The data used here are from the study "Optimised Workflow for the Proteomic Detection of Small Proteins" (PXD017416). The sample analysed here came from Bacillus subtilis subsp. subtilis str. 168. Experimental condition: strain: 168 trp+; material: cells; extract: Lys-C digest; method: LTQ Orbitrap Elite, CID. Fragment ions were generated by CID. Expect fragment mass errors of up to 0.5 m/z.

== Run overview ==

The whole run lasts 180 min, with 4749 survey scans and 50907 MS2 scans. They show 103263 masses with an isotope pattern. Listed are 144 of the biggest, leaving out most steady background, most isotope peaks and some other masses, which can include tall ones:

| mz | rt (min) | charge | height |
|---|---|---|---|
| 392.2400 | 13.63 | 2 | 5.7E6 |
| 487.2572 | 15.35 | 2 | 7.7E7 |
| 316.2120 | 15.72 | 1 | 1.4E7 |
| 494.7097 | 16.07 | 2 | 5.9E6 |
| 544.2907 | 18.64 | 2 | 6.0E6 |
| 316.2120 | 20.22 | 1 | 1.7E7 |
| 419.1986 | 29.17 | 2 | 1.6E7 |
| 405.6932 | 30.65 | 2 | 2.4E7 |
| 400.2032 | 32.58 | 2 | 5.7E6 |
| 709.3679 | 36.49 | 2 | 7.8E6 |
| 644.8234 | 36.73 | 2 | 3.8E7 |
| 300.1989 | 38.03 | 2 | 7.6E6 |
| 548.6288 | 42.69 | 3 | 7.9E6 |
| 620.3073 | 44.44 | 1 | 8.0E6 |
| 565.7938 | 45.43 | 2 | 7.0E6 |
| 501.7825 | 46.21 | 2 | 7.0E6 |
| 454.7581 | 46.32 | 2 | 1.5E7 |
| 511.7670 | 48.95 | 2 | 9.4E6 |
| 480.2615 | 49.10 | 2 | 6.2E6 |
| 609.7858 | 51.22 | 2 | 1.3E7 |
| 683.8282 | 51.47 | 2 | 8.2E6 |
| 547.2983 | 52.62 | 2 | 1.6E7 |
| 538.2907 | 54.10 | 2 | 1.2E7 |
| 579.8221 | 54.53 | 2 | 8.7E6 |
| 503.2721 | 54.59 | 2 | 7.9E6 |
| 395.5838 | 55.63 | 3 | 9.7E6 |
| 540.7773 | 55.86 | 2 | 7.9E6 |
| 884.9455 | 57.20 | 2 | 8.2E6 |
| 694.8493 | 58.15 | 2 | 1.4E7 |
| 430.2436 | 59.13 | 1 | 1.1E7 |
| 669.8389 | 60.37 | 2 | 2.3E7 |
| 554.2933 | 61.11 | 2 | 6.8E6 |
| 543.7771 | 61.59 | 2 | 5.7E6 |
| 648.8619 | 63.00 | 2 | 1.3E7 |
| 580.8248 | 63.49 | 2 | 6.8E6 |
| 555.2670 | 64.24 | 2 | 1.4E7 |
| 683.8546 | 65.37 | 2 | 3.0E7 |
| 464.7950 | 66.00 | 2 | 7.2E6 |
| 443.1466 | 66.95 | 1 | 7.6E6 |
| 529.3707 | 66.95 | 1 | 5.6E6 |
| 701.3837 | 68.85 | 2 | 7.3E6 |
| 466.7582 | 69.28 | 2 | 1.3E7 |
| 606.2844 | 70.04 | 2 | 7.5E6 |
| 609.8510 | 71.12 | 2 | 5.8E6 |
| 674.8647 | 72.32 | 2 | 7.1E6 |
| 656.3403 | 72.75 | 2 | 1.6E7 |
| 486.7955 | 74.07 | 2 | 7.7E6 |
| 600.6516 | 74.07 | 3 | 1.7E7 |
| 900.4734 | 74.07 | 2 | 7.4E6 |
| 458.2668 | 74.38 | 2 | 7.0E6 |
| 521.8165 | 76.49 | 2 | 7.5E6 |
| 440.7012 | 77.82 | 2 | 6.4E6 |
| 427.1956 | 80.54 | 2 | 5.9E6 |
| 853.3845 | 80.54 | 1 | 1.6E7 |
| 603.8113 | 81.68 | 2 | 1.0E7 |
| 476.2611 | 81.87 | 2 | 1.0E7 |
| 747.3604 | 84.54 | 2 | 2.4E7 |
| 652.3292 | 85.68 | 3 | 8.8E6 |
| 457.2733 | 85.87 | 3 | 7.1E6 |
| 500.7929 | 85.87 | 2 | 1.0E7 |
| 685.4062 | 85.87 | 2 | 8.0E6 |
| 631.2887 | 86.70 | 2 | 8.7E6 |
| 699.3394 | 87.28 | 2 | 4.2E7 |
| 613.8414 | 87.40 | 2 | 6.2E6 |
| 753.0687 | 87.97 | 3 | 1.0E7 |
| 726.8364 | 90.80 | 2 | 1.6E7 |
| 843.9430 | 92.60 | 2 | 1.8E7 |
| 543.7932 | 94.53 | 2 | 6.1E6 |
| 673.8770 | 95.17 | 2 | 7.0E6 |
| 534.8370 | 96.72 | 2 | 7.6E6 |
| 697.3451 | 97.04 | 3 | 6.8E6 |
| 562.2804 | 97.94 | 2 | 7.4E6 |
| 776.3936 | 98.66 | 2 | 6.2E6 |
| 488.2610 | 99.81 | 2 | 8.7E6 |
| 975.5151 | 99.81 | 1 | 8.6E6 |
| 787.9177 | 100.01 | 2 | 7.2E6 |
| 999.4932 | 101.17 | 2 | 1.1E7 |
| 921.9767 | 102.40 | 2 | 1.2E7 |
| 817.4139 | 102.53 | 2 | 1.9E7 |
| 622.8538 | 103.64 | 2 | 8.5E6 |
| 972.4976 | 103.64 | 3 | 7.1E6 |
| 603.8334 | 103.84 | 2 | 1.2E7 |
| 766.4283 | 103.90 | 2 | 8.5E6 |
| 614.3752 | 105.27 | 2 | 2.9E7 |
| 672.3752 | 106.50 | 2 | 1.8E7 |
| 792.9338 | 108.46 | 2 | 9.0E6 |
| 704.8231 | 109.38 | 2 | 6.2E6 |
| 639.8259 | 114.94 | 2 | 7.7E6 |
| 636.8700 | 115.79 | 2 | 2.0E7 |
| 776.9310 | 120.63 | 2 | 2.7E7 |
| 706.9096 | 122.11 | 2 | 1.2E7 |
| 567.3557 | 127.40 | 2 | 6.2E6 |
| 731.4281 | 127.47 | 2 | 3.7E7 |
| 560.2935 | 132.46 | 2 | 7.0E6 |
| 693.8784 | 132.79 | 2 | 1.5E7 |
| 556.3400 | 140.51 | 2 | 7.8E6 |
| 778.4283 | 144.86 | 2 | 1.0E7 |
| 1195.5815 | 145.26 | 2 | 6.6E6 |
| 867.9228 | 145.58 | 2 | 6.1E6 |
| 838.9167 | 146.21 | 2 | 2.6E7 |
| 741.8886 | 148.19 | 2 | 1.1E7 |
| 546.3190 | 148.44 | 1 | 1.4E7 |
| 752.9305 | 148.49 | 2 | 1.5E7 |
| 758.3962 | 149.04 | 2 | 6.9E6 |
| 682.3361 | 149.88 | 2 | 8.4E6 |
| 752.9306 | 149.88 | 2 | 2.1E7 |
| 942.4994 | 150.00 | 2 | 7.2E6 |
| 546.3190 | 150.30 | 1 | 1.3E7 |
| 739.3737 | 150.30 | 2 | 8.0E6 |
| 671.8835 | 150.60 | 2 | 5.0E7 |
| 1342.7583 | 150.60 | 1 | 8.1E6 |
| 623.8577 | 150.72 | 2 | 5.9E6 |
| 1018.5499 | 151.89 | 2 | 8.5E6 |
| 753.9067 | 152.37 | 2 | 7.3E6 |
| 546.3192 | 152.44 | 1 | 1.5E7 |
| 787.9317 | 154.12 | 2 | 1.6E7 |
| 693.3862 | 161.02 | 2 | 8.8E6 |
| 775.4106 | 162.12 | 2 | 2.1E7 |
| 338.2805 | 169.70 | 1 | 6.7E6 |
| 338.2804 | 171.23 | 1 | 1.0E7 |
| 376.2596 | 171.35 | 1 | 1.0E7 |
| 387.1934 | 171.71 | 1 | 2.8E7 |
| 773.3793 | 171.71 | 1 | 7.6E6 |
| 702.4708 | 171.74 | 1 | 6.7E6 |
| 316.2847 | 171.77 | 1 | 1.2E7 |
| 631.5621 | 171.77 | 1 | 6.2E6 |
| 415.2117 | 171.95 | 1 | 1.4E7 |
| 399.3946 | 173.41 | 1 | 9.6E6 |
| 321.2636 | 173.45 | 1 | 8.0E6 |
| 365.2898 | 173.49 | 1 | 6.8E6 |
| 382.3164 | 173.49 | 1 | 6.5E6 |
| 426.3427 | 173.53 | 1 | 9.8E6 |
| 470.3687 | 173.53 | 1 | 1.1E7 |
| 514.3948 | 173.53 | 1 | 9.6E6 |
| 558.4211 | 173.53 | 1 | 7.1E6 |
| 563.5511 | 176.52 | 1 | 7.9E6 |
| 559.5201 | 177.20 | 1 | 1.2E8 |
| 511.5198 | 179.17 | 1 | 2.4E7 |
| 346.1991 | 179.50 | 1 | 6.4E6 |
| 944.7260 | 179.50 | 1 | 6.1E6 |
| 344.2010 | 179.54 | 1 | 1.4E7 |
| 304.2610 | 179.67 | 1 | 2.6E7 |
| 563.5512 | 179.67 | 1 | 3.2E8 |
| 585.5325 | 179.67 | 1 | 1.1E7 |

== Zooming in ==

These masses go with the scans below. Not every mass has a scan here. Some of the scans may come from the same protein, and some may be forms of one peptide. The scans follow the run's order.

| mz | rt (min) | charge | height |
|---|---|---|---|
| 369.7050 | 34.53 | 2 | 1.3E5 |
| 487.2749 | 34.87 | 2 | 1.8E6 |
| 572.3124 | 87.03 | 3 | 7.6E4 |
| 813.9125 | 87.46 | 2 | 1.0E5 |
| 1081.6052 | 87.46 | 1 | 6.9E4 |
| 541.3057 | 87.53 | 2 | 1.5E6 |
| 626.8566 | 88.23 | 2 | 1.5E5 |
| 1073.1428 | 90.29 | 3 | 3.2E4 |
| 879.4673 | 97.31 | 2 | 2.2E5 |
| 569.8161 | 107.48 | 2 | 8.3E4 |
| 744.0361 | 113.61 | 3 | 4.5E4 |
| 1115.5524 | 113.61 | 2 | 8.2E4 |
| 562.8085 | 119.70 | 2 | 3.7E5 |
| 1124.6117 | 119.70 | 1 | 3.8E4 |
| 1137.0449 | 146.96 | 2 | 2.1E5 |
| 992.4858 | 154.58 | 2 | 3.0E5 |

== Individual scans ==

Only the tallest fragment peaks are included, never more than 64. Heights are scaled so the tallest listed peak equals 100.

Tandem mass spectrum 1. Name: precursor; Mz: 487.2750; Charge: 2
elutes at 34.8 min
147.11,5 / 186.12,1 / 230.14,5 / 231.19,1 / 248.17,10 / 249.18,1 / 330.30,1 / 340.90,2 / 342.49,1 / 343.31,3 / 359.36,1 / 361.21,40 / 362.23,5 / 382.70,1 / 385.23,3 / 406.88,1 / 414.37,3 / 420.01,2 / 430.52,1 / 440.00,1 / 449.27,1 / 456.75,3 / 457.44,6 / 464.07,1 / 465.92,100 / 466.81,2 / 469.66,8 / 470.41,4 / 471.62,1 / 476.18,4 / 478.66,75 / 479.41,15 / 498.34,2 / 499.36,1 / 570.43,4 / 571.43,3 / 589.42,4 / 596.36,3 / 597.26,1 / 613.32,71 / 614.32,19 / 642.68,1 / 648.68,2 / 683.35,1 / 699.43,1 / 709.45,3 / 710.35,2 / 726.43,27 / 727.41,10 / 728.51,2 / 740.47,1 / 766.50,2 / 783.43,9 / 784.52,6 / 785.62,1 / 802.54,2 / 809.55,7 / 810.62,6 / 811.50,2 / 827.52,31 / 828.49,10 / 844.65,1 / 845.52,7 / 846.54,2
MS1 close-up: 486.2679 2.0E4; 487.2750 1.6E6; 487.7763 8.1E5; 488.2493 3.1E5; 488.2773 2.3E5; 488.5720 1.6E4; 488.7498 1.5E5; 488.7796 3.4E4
Matched peaks: y1 +K at 147.11, y2 +T at 248.17, y3 +L at 361.21, y4 +D at 476.18, y5 +I at 589.42, b3 +[Carbamyl]-GQR at 385.23, b4 +I at 498.34, b5 +D at 613.32, b6 +L at 726.43, b7 +T at 827.52, y2-H2O at 230.14, y3-H2O at 343.31, b5-NH3 at 596.36, b6-NH3 at 709.45, b7-H2O at 809.55, precursor-H2O^2+ at 478.66, y3 isotope at 362.23, b5-NH3 isotope at 597.26, b5 isotope at 614.32, b7 isotope at 828.49
Assignment: [Carbamyl]-GQRIDLTK, good
Source protein: Stress response protein SCP2 (yceC, P81100) (or a close relative)

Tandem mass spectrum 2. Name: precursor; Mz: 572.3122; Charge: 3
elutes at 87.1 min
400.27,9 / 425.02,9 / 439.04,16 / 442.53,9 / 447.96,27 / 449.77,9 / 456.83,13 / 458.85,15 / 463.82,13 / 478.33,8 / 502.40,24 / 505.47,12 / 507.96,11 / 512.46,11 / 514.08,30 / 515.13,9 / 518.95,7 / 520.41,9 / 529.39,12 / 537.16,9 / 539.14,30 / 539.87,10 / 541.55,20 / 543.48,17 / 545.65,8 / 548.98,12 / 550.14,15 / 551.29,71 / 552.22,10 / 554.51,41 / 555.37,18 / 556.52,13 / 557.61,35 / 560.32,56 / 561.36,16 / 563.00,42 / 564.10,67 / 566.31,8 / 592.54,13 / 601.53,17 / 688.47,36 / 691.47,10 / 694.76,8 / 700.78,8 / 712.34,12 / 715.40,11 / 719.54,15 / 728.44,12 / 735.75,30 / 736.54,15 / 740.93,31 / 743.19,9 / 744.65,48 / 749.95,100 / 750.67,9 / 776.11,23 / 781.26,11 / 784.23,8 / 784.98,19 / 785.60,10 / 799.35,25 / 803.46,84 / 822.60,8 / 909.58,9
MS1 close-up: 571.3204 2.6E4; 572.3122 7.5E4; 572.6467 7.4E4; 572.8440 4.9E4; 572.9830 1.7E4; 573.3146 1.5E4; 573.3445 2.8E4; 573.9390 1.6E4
Matched peaks: y4 at 502.40, y5 +V at 601.53, y6 +S at 688.47, y7 +D at 803.46, y8^2+ +L at 458.85, y14^2+ at 749.95, b7 at 712.34, b8 +S at 799.35, b8^2+ at 400.27, b9^2+ +L at 456.83, b14^2+ at 728.44, b15^2+ +I at 784.98, precursor-H2O^3+ at 566.31
Assignment: DTGNKPVSLDSVELIK, firm
Source protein: General stress protein Ctc (ctc, P14194)

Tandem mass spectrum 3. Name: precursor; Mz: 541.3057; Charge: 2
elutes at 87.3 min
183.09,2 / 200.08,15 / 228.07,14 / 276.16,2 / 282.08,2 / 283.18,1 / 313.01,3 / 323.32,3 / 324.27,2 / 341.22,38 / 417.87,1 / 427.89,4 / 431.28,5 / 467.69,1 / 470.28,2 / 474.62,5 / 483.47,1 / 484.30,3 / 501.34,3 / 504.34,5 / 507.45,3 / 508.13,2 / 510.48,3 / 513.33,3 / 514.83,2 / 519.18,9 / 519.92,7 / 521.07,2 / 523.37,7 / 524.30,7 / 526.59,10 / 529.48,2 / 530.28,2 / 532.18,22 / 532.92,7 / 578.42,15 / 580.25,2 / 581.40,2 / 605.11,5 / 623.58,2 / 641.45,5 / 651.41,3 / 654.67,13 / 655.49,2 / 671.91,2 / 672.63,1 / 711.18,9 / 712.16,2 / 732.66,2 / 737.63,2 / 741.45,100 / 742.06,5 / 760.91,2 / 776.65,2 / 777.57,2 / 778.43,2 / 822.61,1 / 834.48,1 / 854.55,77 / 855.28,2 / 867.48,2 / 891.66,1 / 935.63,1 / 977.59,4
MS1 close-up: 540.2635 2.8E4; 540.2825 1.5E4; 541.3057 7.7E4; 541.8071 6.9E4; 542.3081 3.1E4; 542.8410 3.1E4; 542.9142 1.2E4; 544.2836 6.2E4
Matched peaks: y4 at 431.28, y5 +F at 578.42, y6 +Y at 741.45, y7 +I at 854.55, y7^2+ at 427.89, y8^2+ +L at 484.30, b2 +NL at 228.07, b3 +I at 341.22, b4 +Y at 504.34, b5 +F at 651.41, b3-H2O at 323.32, a2 at 200.08, precursor-H2O^2+ at 532.18
Assignment: NLIYFGNLK, firm
Source protein: Stress response protein SCP2 (yceC, P81100)

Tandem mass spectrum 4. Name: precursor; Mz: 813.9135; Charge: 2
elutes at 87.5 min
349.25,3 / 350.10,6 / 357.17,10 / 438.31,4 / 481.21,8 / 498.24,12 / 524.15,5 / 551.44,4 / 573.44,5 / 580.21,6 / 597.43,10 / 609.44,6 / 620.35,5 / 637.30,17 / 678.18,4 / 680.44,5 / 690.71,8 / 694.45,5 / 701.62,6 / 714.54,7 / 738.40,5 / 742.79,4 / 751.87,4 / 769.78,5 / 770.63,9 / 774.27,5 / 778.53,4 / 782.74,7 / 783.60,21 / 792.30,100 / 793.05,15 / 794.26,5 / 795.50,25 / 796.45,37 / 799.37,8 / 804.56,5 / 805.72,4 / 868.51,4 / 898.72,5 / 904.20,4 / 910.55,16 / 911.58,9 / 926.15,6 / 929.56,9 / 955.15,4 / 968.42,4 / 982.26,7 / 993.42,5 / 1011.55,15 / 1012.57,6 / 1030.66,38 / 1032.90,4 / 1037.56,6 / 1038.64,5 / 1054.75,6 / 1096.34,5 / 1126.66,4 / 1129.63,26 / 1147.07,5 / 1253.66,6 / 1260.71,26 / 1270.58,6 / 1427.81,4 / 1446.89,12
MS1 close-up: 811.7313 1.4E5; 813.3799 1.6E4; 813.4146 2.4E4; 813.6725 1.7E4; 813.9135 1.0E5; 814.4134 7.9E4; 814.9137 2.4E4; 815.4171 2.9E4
Matched peaks: y3 +PLK at 357.17, y5 +TD at 573.44, y6 +Q at 701.62, y8 +DL at 929.56, y9 +T at 1030.66, y10 +V at 1129.63, y11 +M at 1260.71, y13 +SV at 1446.89, b4 at 498.24, b5 +V at 597.43, b9 at 1054.75, b11 +TD at 1270.58, b3-H2O at 349.25, b7-H2O at 795.50, b9-NH3 at 1037.56, b11-NH3 at 1253.66, y7-H2O or b7-NH3 at 796.45
Assignment: [Carbamyl]-HSVMVTDLQTDPLK, good
Source protein: General stress protein Ctc (ctc, P14194)

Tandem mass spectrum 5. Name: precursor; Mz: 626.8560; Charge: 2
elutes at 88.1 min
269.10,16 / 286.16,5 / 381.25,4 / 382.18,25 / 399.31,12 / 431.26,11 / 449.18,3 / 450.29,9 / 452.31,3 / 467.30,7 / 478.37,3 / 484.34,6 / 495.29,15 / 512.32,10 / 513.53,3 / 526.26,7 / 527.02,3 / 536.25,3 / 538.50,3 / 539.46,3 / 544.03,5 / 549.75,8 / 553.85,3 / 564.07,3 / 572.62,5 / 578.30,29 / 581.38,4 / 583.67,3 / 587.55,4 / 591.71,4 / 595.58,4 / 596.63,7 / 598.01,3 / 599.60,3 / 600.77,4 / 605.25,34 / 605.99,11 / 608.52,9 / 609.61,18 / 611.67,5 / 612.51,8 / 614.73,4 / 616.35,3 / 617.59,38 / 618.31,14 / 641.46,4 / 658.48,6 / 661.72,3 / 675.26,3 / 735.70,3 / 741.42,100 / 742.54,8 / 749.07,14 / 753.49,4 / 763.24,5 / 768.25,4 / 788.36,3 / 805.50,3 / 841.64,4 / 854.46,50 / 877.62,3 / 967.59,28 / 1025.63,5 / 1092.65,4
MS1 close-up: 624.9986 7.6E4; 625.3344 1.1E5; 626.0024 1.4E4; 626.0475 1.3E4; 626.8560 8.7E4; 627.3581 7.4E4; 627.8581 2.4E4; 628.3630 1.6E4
Against scan 3, this peptide measures about 171.10 Da heavier. Shared peaks include scan 3's y4, y5, y6 and y7. Moved by the same mass: that scan's b2 to 399.31 (b3 here), b3 to 512.32 (b4 here).
Matched peaks: y4 at 431.26, y5 +F at 578.30, y6 +Y at 741.42, y7 +I at 854.46, y8 +L at 967.59, b2 +K[Carbamyl]N at 286.16, b3 +L at 399.31, b4 +I at 512.32, b2-NH3 at 269.10, b3-H2O at 381.25, b3-NH3 at 382.18, b4-NH3 at 495.29, b6-NH3 at 805.50, precursor-H2O^2+ at 617.59, y6 isotope at 742.54
Assignment: K[Carbamyl]NLIYFGNLK, fair; or [Carbamyl]-KNLIYFGNLK, speculative
Localization is not certain.
Source protein: Stress response protein SCP2 (yceC, P81100)

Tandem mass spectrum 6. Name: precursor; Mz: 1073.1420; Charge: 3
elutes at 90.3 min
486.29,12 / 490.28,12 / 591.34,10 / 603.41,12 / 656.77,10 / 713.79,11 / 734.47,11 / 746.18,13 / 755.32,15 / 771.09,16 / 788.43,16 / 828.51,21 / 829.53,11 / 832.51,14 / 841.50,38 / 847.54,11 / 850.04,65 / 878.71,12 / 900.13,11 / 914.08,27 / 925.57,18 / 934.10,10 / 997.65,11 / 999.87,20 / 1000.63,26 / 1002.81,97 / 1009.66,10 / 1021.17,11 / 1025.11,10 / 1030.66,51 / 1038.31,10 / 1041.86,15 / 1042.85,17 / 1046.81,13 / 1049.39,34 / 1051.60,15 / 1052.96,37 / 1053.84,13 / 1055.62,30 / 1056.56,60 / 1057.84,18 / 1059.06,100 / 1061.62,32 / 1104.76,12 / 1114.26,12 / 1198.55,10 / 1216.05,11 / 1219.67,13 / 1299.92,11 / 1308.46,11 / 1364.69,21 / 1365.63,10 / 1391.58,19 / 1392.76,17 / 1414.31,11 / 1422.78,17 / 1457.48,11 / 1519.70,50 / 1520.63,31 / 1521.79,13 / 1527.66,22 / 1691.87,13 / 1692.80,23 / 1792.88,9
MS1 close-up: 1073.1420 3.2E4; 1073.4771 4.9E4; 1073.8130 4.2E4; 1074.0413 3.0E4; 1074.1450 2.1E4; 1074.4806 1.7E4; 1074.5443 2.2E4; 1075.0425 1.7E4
Matched peaks: y4 at 490.28, y5 +I at 603.41, y6 +M at 734.47, y7 +I at 847.54, y9 +EQ at 1104.76, y10 +D at 1219.67, y12 +GD at 1391.58, y14 +GA at 1519.70, y16 +GD at 1691.87, y17 +T at 1792.88, b7 at 788.43, b8 +H at 925.57, b11 +TGD at 1198.55, b12^2+ +N at 656.77, b16^2+ at 850.04, b17^2+ +G at 878.71, b18^2+ +A at 914.08, b20^2+ +GD at 999.87, b21^2+ +D at 1057.84, b25^2+ at 1308.46, b26^2+ +I at 1364.69, y20-H2O^2+ at 1059.06, b4-H2O at 486.29, y12 isotope at 1392.76, y14 isotope at 1520.63
Assignment: [Carbamyl]-SRC[Carbamidomethyl]GGVQHTGDNLTGDGAGDDEQIMIDLDK, fair
Source protein: Stress response protein SCP2 (yceC, P81100), if the peptide is right

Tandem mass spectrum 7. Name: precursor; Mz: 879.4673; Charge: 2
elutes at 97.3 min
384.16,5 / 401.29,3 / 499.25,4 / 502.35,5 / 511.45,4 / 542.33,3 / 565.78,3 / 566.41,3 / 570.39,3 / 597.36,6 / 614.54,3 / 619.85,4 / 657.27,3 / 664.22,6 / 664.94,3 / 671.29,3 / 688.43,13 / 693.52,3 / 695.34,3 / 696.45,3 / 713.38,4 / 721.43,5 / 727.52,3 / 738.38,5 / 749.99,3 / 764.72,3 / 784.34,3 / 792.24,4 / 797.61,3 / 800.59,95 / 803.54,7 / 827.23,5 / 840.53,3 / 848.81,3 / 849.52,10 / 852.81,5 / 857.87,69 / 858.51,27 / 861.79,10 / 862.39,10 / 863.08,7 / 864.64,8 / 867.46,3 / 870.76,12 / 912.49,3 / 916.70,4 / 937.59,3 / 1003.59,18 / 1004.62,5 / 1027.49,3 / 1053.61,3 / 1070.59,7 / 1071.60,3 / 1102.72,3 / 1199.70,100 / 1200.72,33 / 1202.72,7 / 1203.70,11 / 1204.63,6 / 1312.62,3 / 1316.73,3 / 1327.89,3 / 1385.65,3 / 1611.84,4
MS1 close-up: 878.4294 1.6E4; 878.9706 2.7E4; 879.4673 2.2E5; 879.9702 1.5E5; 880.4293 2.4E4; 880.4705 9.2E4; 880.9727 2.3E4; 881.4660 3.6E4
Against scan 2, the neutral mass is about 43.01 Da heavier. Shared peaks include scan 2's y4, y6 and y7.
Matched peaks: y4 at 502.35, y6 +SV at 688.43, y7 +D at 803.54, y8 +L at 916.70, y9 +S at 1003.59, y10 +V at 1102.72, y11 +P at 1199.70, y12 +K at 1327.89, y13^2+ +N at 721.43, y15^2+ +TG at 800.59, b10 at 1070.59, b13 +SVE at 1385.65, b15 +LI at 1611.84, b5-NH3 at 542.33, b7-NH3 at 738.38, b9-H2O at 937.59, b10-NH3 at 1053.61, precursor-H2O^2+ at 870.76, y9 isotope at 1004.62, b10 isotope at 1071.60, y11 isotope at 1200.72
Assignment: [Carbamyl]-DTGNKPVSLDSVELIK, good
Source protein: General stress protein Ctc (ctc, P14194)

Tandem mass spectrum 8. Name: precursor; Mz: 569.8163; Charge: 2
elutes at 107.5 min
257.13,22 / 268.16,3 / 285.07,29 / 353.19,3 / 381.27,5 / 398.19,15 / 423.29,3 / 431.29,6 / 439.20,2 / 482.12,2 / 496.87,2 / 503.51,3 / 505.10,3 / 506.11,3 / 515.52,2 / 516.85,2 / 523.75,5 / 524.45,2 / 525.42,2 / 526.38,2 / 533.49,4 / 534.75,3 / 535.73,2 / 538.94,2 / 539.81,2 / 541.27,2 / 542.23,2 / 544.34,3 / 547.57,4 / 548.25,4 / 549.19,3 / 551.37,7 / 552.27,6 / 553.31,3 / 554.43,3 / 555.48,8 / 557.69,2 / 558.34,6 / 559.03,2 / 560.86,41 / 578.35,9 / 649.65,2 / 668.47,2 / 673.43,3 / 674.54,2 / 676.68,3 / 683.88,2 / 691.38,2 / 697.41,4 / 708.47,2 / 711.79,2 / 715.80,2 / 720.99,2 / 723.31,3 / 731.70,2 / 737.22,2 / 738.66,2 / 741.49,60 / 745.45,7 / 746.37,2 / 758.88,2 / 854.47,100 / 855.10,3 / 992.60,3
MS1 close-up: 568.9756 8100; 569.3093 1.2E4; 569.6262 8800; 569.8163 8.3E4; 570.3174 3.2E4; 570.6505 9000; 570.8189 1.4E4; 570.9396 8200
Compared with scan 3, the neutral mass is about 57.02 Da heavier. The peaks in common include that scan's y4, y5, y6 and y7. Moved by the same mass: that scan's b2 to 285.07, b3 to 398.19, b5 to 708.47.
Matched peaks: y4 at 431.29, y5 +F at 578.35, y6 +Y at 741.49, y7 +I at 854.47, b2 +[Carbamidomethyl]-NL at 285.07, b3 +I at 398.19, b5 +YF at 708.47, b8 +GNL at 992.60, b2-NH3 at 268.16, b3-NH3 at 381.27, b4-NH3 at 544.34, a2 at 257.13, precursor-H2O^2+ at 560.86
Assignment: [Carbamidomethyl]-NLIYFGNLK, fair
Source protein: Stress response protein SCP2 (yceC, P81100), if the peptide is right

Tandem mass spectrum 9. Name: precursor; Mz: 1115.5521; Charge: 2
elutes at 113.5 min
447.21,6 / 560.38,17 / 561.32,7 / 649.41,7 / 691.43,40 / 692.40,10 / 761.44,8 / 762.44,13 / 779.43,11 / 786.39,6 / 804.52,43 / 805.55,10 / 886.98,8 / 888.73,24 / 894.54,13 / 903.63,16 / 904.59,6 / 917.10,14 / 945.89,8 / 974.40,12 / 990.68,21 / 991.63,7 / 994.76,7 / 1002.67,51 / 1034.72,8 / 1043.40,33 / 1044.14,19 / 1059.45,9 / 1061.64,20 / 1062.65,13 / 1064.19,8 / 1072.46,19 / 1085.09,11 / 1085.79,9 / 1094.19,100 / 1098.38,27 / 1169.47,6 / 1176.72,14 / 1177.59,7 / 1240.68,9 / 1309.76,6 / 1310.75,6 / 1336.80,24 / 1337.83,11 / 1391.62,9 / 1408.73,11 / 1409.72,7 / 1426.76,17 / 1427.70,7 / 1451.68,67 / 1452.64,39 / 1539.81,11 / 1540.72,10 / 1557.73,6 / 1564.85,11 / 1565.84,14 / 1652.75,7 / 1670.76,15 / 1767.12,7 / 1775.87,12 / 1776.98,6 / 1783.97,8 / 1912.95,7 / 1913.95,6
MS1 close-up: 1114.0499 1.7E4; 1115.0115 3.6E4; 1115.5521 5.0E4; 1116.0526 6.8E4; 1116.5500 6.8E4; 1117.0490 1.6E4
Matched peaks: y4 at 447.21, y5 +L at 560.38, y6 +M at 691.43, y7 +L at 804.52, y8 +V at 903.63, y9 +S at 990.68, y10 +A at 1061.64, y11 +D at 1176.72, y12 +C[Carbamidomethyl] at 1336.80, y13 +D at 1451.68, y14 +I at 1564.85, y16 +PN at 1775.87, y16^2+ at 888.73, y17^2+ +G at 917.10, y20^2+ +GGG at 1002.67, b9 at 779.43, b10 +D at 894.54, b12 +C[Carbamidomethyl]D at 1169.47, b13 +A at 1240.68, b15 +SV at 1426.76, b16 +L at 1539.81, b17 +M at 1670.76, b18 +L at 1783.97, b19 +E at 1912.95, y7-H2O at 786.39, b8-NH3 at 649.41, b9-H2O at 761.44, b9-NH3 at 762.44, b14-H2O at 1309.76, b15-H2O at 1408.73, b17-H2O at 1652.75, y5 isotope at 561.32, y6 isotope at 692.40, y7 isotope at 805.55, y8 isotope at 904.59, y9 isotope at 991.63, y10 isotope at 1062.65, y11 isotope at 1177.59, y12 isotope at 1337.83, b15 isotope at 1427.70, y13 isotope at 1452.64, b16 isotope at 1540.72, y16 isotope at 1776.98, b19 isotope at 1913.95
Assignment: LLGGGGPNIDC[Carbamidomethyl]DASVLMLENGK, good
Source protein: Stress response protein SCP2 (yceC, P81100)

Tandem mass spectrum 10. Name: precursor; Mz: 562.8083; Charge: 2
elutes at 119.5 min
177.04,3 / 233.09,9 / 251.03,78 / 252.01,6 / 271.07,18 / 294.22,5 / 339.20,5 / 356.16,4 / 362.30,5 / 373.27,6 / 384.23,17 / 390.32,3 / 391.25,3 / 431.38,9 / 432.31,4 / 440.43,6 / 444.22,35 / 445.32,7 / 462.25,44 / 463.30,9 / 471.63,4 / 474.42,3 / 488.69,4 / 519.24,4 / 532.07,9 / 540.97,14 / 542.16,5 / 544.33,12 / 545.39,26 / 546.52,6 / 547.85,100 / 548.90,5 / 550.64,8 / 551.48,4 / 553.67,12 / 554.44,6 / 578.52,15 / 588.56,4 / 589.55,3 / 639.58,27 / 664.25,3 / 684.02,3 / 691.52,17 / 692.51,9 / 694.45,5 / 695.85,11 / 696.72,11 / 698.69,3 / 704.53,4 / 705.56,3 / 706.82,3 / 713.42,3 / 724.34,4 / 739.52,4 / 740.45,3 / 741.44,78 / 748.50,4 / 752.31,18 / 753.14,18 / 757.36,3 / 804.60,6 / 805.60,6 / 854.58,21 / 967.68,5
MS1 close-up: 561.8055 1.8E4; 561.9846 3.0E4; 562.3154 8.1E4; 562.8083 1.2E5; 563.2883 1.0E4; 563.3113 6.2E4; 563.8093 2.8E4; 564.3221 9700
Relative to scan 3, the neutral mass is about 43.01 Da heavier. Recurring here: that scan's y4, y5, y6 and y7. Shifted by that mass: that scan's b2 to 271.07, b3 to 384.23, b5 to 694.45.
Matched peaks: y4 at 431.38, y5 +F at 578.52, y6 +Y at 741.44, y7 +I at 854.58, y8 +L at 967.68, b2 +[Carbamyl]-NL at 271.07, b3 +I at 384.23, b5 +YF at 694.45, y6-NH3 at 724.34, precursor-H2O^2+ at 553.67
Assignment: [Carbamyl]-NLIYFGNLK, good
Source protein: Stress response protein SCP2 (yceC, P81100)

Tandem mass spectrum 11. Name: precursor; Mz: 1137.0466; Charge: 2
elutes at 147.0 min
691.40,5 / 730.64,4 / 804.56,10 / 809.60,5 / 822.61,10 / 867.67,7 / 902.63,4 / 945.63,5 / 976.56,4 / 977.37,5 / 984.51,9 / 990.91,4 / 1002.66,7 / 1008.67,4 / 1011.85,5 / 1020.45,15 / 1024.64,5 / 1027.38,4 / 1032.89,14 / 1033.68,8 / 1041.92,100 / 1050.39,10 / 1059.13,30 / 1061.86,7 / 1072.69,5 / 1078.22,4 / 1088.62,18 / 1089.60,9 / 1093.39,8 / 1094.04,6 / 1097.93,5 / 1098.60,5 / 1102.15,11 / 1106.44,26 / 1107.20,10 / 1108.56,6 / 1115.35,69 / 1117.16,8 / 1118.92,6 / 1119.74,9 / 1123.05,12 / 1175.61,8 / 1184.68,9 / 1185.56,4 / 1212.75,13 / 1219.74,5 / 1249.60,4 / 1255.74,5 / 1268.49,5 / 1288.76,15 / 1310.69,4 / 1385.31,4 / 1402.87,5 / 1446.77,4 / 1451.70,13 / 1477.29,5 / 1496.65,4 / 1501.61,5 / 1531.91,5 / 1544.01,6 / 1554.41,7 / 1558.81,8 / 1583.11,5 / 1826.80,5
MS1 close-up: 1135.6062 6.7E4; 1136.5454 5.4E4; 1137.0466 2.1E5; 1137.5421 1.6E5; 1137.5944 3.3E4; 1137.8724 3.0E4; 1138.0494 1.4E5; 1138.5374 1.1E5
Matched peaks: y10 at 1061.86, y13 +DC[Carbamidomethyl]D at 1451.70, y18^2+ at 945.63, y20^2+ +GG at 1002.66, y21^2+ +L at 1059.13, b9 at 822.61, b12 +DC[Carbamidomethyl]D at 1212.75, b18 at 1826.80, y21-H2O^2+ at 1050.39, a12 at 1184.68, a13 at 1255.74, y7 or b9-H2O at 804.56
Assignment: [Carbamyl]-LLGGGGPNIDC[Carbamidomethyl]DASVLMLENGK, tentative
Source protein: Stress response protein SCP2 (yceC, P81100), if the peptide is right

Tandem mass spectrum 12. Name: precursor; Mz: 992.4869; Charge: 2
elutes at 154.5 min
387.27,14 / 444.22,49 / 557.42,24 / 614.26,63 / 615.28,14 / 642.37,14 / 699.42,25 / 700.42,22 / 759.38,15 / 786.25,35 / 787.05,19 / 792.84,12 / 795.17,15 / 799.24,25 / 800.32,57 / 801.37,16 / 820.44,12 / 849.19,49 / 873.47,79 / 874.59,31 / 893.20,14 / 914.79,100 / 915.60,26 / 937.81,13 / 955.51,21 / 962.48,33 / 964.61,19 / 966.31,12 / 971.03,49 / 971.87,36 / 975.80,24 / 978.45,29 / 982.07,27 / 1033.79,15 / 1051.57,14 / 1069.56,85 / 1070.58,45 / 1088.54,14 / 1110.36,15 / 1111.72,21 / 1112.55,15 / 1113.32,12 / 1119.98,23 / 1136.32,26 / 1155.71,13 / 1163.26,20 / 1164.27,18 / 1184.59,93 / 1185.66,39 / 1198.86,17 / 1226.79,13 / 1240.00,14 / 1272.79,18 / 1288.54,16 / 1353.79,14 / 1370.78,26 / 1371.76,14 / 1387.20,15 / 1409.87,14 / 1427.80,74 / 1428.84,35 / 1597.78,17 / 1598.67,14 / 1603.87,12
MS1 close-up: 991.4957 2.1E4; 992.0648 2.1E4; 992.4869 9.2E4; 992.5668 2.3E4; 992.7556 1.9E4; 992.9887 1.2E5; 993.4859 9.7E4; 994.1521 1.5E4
Matched peaks: y6 at 642.37, y7 +G at 699.42, y8 +S at 786.25, y9 +S at 873.47, y11 +PV at 1069.56, y12 +D at 1184.59, y13 +W at 1370.78, y14 +G at 1427.80, y16 +GL at 1597.78, y17^2+ +V at 849.19, y18^2+ +M at 914.79, b3 +[Carbamyl]-LMV at 387.27, b4 +G at 444.22, b5 +L at 557.42, b6 +G at 614.26, b7 +W at 800.32, b10 +DPV at 1111.72, b16 at 1603.87, y10-NH3 at 955.51, y11-H2O at 1051.57, b6 isotope at 615.28, b7 isotope at 801.37, y9 isotope at 874.59, y11 isotope at 1070.58, b10 isotope at 1112.55, y12 isotope at 1185.66, y13 isotope at 1371.76, y14 isotope at 1428.84, y16 isotope at 1598.67
Assignment: [Carbamyl]-LMVGLGWDPVSSGGGFFSK, good
Source protein: Stress response protein SCP2 (yceC, P81100)

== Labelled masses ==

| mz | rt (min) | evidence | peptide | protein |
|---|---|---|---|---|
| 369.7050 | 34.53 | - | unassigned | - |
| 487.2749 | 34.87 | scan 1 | [Carbamyl]-GQRIDLTK | yceC (or a close relative) |
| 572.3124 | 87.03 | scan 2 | DTGNKPVSLDSVELIK | ctc |
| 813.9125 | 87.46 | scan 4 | [Carbamyl]-HSVMVTDLQTDPLK | ctc |
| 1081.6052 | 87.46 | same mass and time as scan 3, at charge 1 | NLIYFGNLK | yceC |
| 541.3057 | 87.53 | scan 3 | NLIYFGNLK | yceC |
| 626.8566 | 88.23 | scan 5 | K[Carbamyl]NLIYFGNLK (site uncertain) | yceC |
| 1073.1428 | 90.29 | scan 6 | [Carbamyl]-SRC[Carbamidomethyl]GGVQHTGDNLTGDGAGDDEQIMIDLDK (uncertain) | yceC, if the peptide is right |
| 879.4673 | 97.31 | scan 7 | [Carbamyl]-DTGNKPVSLDSVELIK | ctc |
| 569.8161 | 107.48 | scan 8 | [Carbamidomethyl]-NLIYFGNLK (uncertain) | yceC, if the peptide is right |
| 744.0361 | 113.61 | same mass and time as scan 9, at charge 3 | LLGGGGPNIDC[Carbamidomethyl]DASVLMLENGK | yceC |
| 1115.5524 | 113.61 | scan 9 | LLGGGGPNIDC[Carbamidomethyl]DASVLMLENGK | yceC |
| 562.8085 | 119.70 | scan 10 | [Carbamyl]-NLIYFGNLK | yceC |
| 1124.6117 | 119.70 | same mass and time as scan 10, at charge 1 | [Carbamyl]-NLIYFGNLK | yceC |
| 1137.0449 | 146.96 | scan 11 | [Carbamyl]-LLGGGGPNIDC[Carbamidomethyl]DASVLMLENGK (only a guess) | yceC, if the peptide is right |
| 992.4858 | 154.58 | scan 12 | [Carbamyl]-LMVGLGWDPVSSGGGFFSK | yceC |

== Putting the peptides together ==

- Scans 1, 3, 5, 9, 10 and 12: 5 peptides of Stress response protein SCP2 (yceC, P81100). These scans cover residues 8-15, 23-63 and 68-77 of its 199 residues. 1 of the peptides could also come from a close relative. Scans 6, 8 and 11 may belong here too.
- Scans 2, 4 and 7: 2 peptides of General stress protein Ctc (ctc, P14194). These scans cover residues 34-49 and 69-82 of its 204 residues.